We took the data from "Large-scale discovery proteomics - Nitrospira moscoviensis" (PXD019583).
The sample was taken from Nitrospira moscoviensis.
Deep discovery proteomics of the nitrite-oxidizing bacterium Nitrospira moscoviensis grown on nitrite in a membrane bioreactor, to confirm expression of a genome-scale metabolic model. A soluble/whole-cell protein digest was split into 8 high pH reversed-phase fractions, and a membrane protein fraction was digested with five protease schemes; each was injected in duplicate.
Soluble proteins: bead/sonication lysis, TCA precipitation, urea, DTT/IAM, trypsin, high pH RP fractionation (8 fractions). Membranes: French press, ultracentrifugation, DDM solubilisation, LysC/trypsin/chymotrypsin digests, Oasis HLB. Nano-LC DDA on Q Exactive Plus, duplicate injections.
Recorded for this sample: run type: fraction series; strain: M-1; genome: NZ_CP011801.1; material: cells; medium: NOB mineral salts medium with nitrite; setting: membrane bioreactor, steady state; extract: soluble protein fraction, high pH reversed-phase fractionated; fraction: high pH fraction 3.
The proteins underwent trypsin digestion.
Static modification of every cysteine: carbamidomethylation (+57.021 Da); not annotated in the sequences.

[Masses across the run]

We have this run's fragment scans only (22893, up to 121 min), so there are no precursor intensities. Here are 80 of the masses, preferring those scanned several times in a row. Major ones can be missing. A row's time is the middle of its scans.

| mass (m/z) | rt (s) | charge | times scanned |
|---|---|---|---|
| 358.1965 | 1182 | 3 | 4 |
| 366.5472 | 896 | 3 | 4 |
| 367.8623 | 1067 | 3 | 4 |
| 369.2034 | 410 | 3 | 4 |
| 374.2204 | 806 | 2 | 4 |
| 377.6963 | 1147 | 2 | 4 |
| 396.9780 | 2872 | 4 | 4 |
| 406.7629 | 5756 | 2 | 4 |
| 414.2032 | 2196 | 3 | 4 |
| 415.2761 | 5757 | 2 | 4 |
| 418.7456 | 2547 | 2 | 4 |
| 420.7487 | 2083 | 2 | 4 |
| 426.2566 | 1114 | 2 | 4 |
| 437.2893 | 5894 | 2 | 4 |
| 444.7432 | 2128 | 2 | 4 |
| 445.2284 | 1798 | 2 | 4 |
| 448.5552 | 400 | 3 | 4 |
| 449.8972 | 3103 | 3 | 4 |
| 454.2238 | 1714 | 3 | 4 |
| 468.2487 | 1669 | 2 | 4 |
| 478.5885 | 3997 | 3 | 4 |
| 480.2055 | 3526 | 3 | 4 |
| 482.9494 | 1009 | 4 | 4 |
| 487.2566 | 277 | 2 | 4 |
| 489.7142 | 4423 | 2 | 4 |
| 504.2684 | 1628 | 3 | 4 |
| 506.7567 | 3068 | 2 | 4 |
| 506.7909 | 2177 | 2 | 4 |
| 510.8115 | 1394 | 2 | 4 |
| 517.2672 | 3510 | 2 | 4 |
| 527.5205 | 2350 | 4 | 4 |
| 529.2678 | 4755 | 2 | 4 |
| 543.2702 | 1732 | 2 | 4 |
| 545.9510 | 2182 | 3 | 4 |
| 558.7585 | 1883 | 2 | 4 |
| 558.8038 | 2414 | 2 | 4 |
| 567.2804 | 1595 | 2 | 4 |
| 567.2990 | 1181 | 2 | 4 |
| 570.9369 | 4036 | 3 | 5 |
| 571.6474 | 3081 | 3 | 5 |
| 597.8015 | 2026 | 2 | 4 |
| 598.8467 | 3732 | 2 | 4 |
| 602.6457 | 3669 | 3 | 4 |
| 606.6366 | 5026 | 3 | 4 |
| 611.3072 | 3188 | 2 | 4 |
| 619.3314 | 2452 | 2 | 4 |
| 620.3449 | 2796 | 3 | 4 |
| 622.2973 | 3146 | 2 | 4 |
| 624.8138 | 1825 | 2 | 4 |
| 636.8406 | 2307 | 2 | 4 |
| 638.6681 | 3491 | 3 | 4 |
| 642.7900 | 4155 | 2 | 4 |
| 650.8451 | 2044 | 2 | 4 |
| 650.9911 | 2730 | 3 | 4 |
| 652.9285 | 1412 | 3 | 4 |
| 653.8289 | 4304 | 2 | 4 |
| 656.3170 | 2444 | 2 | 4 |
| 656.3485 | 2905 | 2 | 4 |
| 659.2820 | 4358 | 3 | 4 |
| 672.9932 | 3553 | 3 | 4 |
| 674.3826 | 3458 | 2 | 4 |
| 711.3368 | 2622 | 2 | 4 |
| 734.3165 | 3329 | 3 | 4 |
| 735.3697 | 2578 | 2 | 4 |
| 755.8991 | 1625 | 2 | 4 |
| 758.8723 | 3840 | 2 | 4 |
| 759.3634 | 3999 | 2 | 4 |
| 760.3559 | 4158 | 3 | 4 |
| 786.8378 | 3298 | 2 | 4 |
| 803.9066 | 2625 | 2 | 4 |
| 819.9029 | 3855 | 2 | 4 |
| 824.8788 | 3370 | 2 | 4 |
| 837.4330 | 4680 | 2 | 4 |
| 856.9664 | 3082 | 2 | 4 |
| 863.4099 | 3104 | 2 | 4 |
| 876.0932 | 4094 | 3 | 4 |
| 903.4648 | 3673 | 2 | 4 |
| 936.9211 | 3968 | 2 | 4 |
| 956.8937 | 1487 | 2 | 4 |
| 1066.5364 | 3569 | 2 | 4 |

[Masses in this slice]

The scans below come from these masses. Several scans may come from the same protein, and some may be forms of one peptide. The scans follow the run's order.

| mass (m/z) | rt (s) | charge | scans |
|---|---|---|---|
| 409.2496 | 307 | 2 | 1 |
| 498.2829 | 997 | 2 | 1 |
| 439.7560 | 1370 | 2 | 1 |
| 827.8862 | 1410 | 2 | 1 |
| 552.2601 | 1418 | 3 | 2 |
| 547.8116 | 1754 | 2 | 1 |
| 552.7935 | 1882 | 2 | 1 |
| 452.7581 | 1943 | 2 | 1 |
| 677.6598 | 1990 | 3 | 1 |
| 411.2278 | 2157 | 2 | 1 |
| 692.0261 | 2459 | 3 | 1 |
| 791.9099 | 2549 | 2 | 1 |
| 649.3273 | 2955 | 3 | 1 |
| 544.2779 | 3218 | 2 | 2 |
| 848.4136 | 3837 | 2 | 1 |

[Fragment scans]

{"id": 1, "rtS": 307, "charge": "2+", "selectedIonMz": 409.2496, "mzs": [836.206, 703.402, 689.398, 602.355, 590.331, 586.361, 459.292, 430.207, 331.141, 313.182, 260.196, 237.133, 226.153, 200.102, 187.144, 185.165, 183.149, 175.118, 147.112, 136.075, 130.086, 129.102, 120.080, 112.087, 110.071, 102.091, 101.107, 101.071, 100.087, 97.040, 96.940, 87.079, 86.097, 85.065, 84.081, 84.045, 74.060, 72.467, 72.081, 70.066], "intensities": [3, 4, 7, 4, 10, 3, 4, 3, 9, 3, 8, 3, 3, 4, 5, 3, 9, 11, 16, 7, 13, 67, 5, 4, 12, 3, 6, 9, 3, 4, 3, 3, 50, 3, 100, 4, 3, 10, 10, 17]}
Peak annotations:
- y1 +K, 147.112
- y2 +L, 260.196
- y4 +AQ, 459.292
- y5 +M, 590.331
- y6 +V, 689.398
- y1-H2O, 129.102
- y1-NH3, 130.086
- a1, 101.107
- MAQ internal, 331.141
- VMAQ internal, 430.207
- V immonium, 72.081
- Q-NH3 immonium, 84.045
- K-NH3 immonium, 84.081
- L/I immonium, 86.097
- Q immonium, 101.071
Best match: KVMAQLK (secure)
Source protein: Alanine--tRNA ligase (alaS, A0A0K2GD80)

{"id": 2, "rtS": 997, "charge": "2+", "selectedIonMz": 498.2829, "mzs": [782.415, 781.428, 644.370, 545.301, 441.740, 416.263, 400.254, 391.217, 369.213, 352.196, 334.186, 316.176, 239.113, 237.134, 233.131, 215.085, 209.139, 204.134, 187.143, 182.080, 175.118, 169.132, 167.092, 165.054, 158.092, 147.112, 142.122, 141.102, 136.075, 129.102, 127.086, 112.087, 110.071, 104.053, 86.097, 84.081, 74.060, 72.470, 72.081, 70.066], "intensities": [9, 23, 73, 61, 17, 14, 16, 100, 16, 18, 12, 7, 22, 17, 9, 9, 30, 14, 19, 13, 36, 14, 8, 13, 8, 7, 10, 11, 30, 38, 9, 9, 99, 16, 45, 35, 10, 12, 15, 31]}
Peak annotations:
- y1 +R, 175.118
- y3 +LQ, 416.263
- y4 +E, 545.301
- y5 +V, 644.370
- y6 +H, 781.428
- y6(2+), 391.217
- y7(2+) +T, 441.740
- b3 +LTH, 352.196
- y1-NH3, 158.092
- b3-H2O, 334.186
- a2, 187.143
- HV-CO internal, 209.139
- HV internal, 237.134
- TH internal, 239.113
- V immonium, 72.081
- T immonium, 74.060
- L/I immonium, 86.097
- H immonium, 110.071
- R-NH3 immonium, 112.087
Best match: LTHVELQR (secure)
Source protein: Phosphatidylethanolamine N-methyltransferase (pmtA, A0A0K2G7A6)

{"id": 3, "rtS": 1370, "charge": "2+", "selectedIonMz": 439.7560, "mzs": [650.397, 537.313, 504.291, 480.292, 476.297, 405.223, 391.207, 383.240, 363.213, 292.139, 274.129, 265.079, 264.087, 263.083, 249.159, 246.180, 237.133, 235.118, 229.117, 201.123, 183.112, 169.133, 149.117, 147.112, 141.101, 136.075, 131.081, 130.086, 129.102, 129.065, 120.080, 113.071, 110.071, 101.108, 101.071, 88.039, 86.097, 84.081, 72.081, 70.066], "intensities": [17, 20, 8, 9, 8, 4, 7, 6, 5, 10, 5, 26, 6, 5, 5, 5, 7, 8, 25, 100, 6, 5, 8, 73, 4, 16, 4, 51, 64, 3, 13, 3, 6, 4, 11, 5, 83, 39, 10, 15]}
Peak annotations:
- y1 +K, 147.112
- y2 +V, 246.180
- y3 +H, 383.240
- y4 +P, 480.292
- y5 +G, 537.313
- y6 +L, 650.397
- b2 +DL, 229.117
- y1-H2O, 129.102
- y1-NH3, 130.086
- a1, 88.039
- a2, 201.123
- PH internal, 235.118
- HV internal, 237.133
- GPH internal, 292.139
- GPHV internal, 391.207
- LGPH internal, 405.223
- P immonium, 70.066
- V immonium, 72.081
- K-NH3 immonium, 84.081
- L/I immonium, 86.097
- K immonium, 101.108
- H immonium, 110.071
Best match: DLLGPHVK (secure)
Source protein: Alanine--tRNA ligase (alaS, A0A0K2GD80)

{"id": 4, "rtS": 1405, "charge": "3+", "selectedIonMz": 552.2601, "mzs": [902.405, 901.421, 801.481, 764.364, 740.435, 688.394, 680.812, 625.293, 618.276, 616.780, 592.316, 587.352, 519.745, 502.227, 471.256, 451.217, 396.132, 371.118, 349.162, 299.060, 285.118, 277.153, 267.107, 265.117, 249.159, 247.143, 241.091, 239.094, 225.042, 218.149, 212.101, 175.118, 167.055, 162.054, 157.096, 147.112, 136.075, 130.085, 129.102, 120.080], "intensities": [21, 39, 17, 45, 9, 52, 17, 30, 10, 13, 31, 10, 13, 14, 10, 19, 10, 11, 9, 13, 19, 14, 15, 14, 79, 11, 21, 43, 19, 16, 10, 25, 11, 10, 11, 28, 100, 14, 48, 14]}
Peak annotations:
- y1 +R, 175.118
- y5, 592.316
- y7 +GD, 764.364
- y8 +H, 901.421
- y8(2+), 451.217
- y9(2+) +H, 519.745
- y11(2+) +PN, 625.293
- b2 +IY, 277.153
- y11-NH3(2+), 616.780
- y12-H2O(2+), 680.812
- a2, 249.159
- PN internal, 212.101
- PNH internal, 349.162
- F immonium, 120.080
- Y immonium, 136.075
Best match: IYEPNHHGDAAFQR (secure)
Source protein: Putative Cytochrome c (NITMOv2_1146, A0A0K2GAE6)

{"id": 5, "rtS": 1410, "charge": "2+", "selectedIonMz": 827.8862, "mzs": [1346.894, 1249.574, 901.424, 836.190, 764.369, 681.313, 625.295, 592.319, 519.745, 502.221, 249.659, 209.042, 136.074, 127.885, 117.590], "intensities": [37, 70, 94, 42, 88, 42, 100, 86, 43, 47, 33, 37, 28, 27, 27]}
The same neutral mass as scan 4, in a different charge state and at about the same time. Shared peaks include that scan's y5, y7, y8, y9(2+) and y11(2+).
Peak annotations:
- y5, 592.319
- y7 +GD, 764.369
- y8 +H, 901.424
- y9(2+) +H, 519.745
- y11 +PN, 1249.574
- y11(2+), 625.295
- Y immonium, 136.074
Best match: IYEPNHHGDAAFQR (probable)
Source protein: Putative Cytochrome c (NITMOv2_1146, A0A0K2GAE6)

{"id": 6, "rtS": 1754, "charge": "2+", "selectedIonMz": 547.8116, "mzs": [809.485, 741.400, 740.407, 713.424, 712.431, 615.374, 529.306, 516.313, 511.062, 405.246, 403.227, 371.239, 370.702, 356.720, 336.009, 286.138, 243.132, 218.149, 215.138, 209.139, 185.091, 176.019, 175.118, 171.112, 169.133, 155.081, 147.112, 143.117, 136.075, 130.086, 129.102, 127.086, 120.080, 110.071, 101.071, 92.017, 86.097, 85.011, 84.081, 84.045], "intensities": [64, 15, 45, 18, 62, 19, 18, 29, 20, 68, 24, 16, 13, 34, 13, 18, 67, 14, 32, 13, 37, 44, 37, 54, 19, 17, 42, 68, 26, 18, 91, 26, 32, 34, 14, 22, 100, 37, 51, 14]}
Peak annotations: none made
Best match: unassigned

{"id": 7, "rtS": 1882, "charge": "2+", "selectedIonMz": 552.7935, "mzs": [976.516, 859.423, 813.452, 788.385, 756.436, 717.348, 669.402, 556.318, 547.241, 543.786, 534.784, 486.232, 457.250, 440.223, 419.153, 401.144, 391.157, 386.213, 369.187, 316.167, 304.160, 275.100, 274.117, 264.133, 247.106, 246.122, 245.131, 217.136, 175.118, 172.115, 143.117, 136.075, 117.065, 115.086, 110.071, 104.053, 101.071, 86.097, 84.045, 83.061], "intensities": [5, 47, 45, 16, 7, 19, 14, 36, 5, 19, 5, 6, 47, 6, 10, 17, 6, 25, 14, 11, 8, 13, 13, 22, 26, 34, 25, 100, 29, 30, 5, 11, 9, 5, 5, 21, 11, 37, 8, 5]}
Peak annotations:
- y1 +R, 175.118
- y3 +PN, 386.213
- y4 +A, 457.250
- y5 +V, 556.318
- y6 +L, 669.402
- y7 +S, 756.436
- y8 +G, 813.452
- y9 +Y, 976.516
- y3-NH3, 369.187
- y4-NH3, 440.223
- b2-H2O, 274.117
- b2-NH3, 275.100
- b4-NH3, 419.153
- a1, 101.071
- a2, 264.133
- precursor-H2O(2+), 543.786
- Q-NH3 immonium, 84.045
- L/I immonium, 86.097
- Y immonium, 136.075
Best match: QYGSLVAPNR (secure)
Source protein: Alanine--tRNA ligase (alaS, A0A0K2GD80)
Another precursor seems to contribute: MIAAGLNEER, charge 2, m/z 552.28; its peaks: b2 245.131, y2 304.160, b3 316.167, y4 547.241, y6 717.348, y7 788.385, y8 859.423

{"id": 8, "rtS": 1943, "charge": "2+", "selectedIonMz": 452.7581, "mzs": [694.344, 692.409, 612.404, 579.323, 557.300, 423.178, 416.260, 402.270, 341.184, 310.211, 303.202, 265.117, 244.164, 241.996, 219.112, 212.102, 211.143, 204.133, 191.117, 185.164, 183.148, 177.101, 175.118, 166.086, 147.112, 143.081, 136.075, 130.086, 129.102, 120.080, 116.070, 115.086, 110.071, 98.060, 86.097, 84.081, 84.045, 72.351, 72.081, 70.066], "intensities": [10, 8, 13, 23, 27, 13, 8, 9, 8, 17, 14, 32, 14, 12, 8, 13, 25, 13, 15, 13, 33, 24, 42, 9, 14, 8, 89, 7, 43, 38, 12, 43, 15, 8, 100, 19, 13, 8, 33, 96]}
Peak annotations:
- y1 +K, 147.112
- y2 +G, 204.133
- y3 +V, 303.202
- y4 +V, 402.270
- y6 +PL, 612.404
- y1-H2O, 129.102
- y1-NH3, 130.086
- a2, 265.117
- PL-CO internal, 183.148
- PL internal, 211.143
- PLV internal, 310.211
- P immonium, 70.066
- V immonium, 72.081
- E-H2O immonium, 84.045
- K-NH3 immonium, 84.081
- L/I immonium, 86.097
- Y immonium, 136.075
Best match: YEPLVVGK (secure)
Source protein: Thiol-disulfide oxidoreductase ResA (resA, A0A0K2G859)

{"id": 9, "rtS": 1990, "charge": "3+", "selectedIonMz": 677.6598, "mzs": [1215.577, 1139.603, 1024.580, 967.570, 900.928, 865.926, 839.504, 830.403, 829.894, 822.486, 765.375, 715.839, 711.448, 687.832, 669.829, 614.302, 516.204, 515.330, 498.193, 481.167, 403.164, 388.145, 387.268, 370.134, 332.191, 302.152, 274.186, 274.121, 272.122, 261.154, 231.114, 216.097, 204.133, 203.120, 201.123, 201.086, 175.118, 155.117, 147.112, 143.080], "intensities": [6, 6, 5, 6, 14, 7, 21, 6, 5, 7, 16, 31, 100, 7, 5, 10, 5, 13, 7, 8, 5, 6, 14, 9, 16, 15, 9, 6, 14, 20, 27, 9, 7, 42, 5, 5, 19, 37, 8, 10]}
Peak annotations:
- y1 +K, 147.112
- y2 +G, 204.133
- y3 +G, 261.154
- y4 +A, 332.191
- y13, 1215.577
- y16(2+) +GGT, 715.839
- y17(2+) +V, 765.375
- y18(2+) +E, 829.894
- y20(2+) +AA, 900.928
- b2 +VM, 231.114
- b3 +A, 302.152
- a2, 203.120
- AAE internal, 272.122
- MAA internal, 274.121
- MAAE internal, 403.164
- y18(2+) iso1, 830.403
Best match: VMAAEVGGTGGGRPEMAQAGGK (probable)
Source protein: Alanine--tRNA ligase (alaS, A0A0K2GD80)
Another precursor seems to contribute: GASDGQQPVQLVR, charge 2, m/z 677.85; its peaks: y1 175.118, b3 216.097, y2 274.186, y3 387.268, b5 388.145, y4 515.330, b6 516.204, y6 711.448, y7 839.504, y9 1024.580, y10 1139.603

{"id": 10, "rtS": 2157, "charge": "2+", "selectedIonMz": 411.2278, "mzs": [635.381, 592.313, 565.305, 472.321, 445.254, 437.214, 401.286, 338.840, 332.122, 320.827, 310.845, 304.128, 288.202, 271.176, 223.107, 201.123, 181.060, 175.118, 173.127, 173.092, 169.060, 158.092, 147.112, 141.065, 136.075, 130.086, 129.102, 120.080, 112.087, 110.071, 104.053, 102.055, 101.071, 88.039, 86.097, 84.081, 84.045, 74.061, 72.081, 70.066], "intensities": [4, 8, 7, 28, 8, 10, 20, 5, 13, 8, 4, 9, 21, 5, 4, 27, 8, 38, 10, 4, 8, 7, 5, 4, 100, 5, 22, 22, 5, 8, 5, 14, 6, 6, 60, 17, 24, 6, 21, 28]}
Peak annotations:
- y1 +R, 175.118
- y2 +L, 288.202
- y3 +L, 401.286
- y4 +A, 472.321
- y5 +Y, 635.381
- y1-NH3, 158.092
- y2-NH3, 271.176
- b2-H2O, 169.060
- b3-H2O, 332.122
- a1, 102.055
- E-H2O immonium, 84.045
- L/I immonium, 86.097
- R-NH3 immonium, 112.087
- Y immonium, 136.075
Best match: EGYALLR (secure)
Source protein: Putative Glutathione-regulated potassium-efflux system (NITMOv2_4520, A0A0K2GJ47)

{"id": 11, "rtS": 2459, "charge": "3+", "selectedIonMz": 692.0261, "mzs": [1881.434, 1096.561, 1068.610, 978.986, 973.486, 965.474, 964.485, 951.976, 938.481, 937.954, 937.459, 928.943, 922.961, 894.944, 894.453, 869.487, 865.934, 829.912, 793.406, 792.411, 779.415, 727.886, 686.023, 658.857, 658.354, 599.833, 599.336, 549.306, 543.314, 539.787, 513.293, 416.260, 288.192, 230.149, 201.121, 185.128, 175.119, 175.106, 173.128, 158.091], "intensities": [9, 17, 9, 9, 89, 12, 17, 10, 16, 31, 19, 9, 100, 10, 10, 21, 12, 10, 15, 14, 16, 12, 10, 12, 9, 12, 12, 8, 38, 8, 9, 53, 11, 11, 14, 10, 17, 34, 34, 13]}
Peak annotations:
- y1 +R, 175.119
- y4 +LAG, 416.260
- y9, 869.487
- y10(2+) +R, 513.293
- y12(2+) +TA, 599.336
- y14(2+) +QE, 727.886
- y15(2+) +E, 792.411
- y16(2+) +F, 865.934
- y17(2+) +G, 894.453
- y18(2+) +G, 922.961
- y19(2+) +T, 973.486
- b2 +KT, 230.149
- b16(2+), 829.912
- y1-NH3, 158.091
- y19-H2O(2+), 964.485
- precursor-H2O(3+), 686.023
- LA internal, 185.128
- y12(2+) iso1, 599.833
Best match: KTGGFEQETARPAVADLAGR (secure)
Source protein: Alanine--tRNA ligase (alaS, A0A0K2GD80)

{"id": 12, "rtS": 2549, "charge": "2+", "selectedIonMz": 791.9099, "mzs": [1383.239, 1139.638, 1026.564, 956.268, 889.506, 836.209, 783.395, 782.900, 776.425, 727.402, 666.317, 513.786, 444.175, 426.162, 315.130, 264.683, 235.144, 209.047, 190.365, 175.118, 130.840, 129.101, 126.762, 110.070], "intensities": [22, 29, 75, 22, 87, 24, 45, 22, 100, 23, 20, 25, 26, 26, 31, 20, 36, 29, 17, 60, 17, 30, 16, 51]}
Peak annotations:
- y1 +R, 175.118
- y7, 776.425
- y8 +L, 889.506
- y9 +H, 1026.564
- y9(2+), 513.786
- y10 +L, 1139.638
- b4, 444.175
- b4-H2O, 426.162
- precursor-H2O(2+), 782.900
- precursor-NH3(2+), 783.395
- GEQ internal, 315.130
- H immonium, 110.070
Best match: EGEQLHLTVNSVTR (probable)
Source protein: Alanine--tRNA ligase (alaS, A0A0K2GD80)

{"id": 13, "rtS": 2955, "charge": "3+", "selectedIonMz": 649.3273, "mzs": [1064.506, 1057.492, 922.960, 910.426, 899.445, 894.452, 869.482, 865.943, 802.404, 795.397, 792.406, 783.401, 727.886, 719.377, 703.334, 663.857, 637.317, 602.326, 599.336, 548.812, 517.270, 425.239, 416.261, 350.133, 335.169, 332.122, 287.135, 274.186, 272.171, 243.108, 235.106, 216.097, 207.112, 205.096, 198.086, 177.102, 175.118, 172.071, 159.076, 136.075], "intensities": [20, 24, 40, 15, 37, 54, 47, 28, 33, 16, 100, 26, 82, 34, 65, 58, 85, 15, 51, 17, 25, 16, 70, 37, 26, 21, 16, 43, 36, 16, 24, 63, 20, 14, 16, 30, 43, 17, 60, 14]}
Compared with scan 11, this peptide measures about 128.10 Da lighter. Recurring here: scan 11's y4, y9, y12(2+), y14(2+), y15(2+), y16(2+), y17(2+) and y18(2+).
Peak annotations:
- y1 +R, 175.118
- y4 +LAG, 416.261
- y6 +AD, 602.326
- y9 +PAV, 869.482
- y11(2+) +AR, 548.812
- y12(2+) +T, 599.336
- y13(2+) +E, 663.857
- y14(2+) +Q, 727.886
- y15(2+) +E, 792.406
- y16(2+) +F, 865.943
- y17(2+) +G, 894.452
- y18(2+) +G, 922.960
- b2 +TG, 159.076
- b3 +G, 216.097
- y14-NH3(2+), 719.377
- y15-H2O(2+), 783.401
- b3-H2O, 198.086
- GF-CO internal, 177.102
- GF internal, 205.096
Best match: TGGFEQETARPAVADLAGR (secure)
Source protein: Alanine--tRNA ligase (alaS, A0A0K2GD80)
Another precursor seems to contribute: NGAFDTDLYQR, charge 2, m/z 650.30; its peaks: b2 172.071, b3 243.108, y6 795.397, y7 910.426, y8 1057.492

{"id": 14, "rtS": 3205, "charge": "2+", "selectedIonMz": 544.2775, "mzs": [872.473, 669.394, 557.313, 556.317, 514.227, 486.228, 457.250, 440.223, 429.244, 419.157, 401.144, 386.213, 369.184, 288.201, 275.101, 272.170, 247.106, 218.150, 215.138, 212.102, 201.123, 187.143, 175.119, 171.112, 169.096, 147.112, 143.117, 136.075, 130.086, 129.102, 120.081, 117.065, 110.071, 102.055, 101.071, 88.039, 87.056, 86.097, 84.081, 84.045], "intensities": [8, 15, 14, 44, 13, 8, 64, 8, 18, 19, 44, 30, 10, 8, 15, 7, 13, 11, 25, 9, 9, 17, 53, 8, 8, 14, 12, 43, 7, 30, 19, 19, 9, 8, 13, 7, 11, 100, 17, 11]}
Compared with scan 7, this peptide measures about 17.03 Da lighter. Shared peaks include that scan's y1, y3, y4, y5 and y6.
Peak annotations:
- y1 +R, 175.119
- y3 +PN, 386.213
- y4 +A, 457.250
- y5 +V, 556.317
- y6 +L, 669.394
- b2 +(-17.03)-QY, 275.101
- b4 +GS, 419.157
- y3-NH3, 369.184
- y4-NH3, 440.223
- b4-H2O, 401.144
- b5-H2O, 514.227
- a1, 84.045
- a2, 247.106
- VA-CO internal, 143.117
- AP internal, 169.096
- VA internal, 171.112
- SL internal, 201.123
- PN internal, 212.102
- L/I immonium, 86.097
- N immonium, 87.056
- Q immonium, 101.071
- Y immonium, 136.075
Best match: (-17.03)-QYGSLVAPNR (secure)
Source protein: Alanine--tRNA ligase (alaS, A0A0K2GD80)

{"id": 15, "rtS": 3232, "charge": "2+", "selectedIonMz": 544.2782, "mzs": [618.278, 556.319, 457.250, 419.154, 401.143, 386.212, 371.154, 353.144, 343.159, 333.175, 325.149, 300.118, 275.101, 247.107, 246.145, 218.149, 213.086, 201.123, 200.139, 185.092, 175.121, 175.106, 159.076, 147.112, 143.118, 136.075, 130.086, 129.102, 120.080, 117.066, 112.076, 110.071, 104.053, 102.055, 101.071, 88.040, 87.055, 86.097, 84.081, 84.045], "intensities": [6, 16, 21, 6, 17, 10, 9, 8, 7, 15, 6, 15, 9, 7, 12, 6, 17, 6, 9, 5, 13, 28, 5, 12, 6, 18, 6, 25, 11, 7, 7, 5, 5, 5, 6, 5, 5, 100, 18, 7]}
Same precursor as scan 14 and at about the same time. Shared peaks include that scan's b2, b4, y1, y3, y4 and y5.
Peak annotations:
- y1 +R, 175.121
- y3 +PN, 386.212
- y4 +A, 457.250
- y5 +V, 556.319
- b2 +(-17.03)-QY, 275.101
- b4 +GS, 419.154
- b4-H2O, 401.143
- a1, 84.045
- a2, 247.107
- SL internal, 201.123
- L/I immonium, 86.097
- N immonium, 87.055
- Q immonium, 101.071
- Y immonium, 136.075
Best match: (-17.03)-QYGSLVAPNR (secure)
Source protein: Alanine--tRNA ligase (alaS, A0A0K2GD80)

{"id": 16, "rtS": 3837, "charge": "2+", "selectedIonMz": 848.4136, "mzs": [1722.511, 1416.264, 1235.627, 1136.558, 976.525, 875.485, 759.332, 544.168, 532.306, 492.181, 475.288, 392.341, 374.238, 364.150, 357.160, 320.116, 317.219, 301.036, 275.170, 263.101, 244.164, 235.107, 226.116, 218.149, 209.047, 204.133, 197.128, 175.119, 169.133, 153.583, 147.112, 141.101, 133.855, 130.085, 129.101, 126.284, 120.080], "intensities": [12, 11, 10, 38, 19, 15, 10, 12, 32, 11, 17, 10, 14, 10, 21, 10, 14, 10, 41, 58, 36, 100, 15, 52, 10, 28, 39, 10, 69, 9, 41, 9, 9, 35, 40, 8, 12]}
Peak annotations: none made
Best match: no reliable match

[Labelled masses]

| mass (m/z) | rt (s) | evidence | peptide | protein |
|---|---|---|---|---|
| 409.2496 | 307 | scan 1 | KVMAQLK | alaS |
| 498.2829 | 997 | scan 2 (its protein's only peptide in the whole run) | LTHVELQR | pmtA (rests on one peptide) |
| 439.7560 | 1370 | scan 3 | DLLGPHVK | alaS |
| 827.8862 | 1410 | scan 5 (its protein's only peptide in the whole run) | IYEPNHHGDAAFQR | Putative Cytochrome c (A0A0K2GAE6) (rests on one peptide) |
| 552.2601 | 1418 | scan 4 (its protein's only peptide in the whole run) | IYEPNHHGDAAFQR | Putative Cytochrome c (A0A0K2GAE6) (rests on one peptide) |
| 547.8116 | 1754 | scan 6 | not assigned | - |
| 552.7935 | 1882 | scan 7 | QYGSLVAPNR | alaS |
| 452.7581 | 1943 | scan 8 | YEPLVVGK | resA |
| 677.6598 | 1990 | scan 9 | VMAAEVGGTGGGRPEMAQAGGK | alaS |
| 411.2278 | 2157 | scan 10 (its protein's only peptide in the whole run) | EGYALLR | Putative Glutathione-regulated potassium-efflux system (A0A0K2GJ47) (rests on one peptide) |
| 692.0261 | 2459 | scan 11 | KTGGFEQETARPAVADLAGR | alaS |
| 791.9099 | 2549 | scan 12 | EGEQLHLTVNSVTR | alaS |
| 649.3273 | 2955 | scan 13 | TGGFEQETARPAVADLAGR | alaS |
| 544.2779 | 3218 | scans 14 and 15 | (-17.03)-QYGSLVAPNR | alaS |
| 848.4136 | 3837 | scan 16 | not assigned | - |

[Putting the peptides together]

- Scans 1, 3, 7, 9, 11, 12, 13, 14 and 15: 7 peptides of Alanine--tRNA ligase (alaS, A0A0K2GD80). These scans cover residues 433-452, 545-558, 577-594, 735-741 and 834-855 of its 877 residues.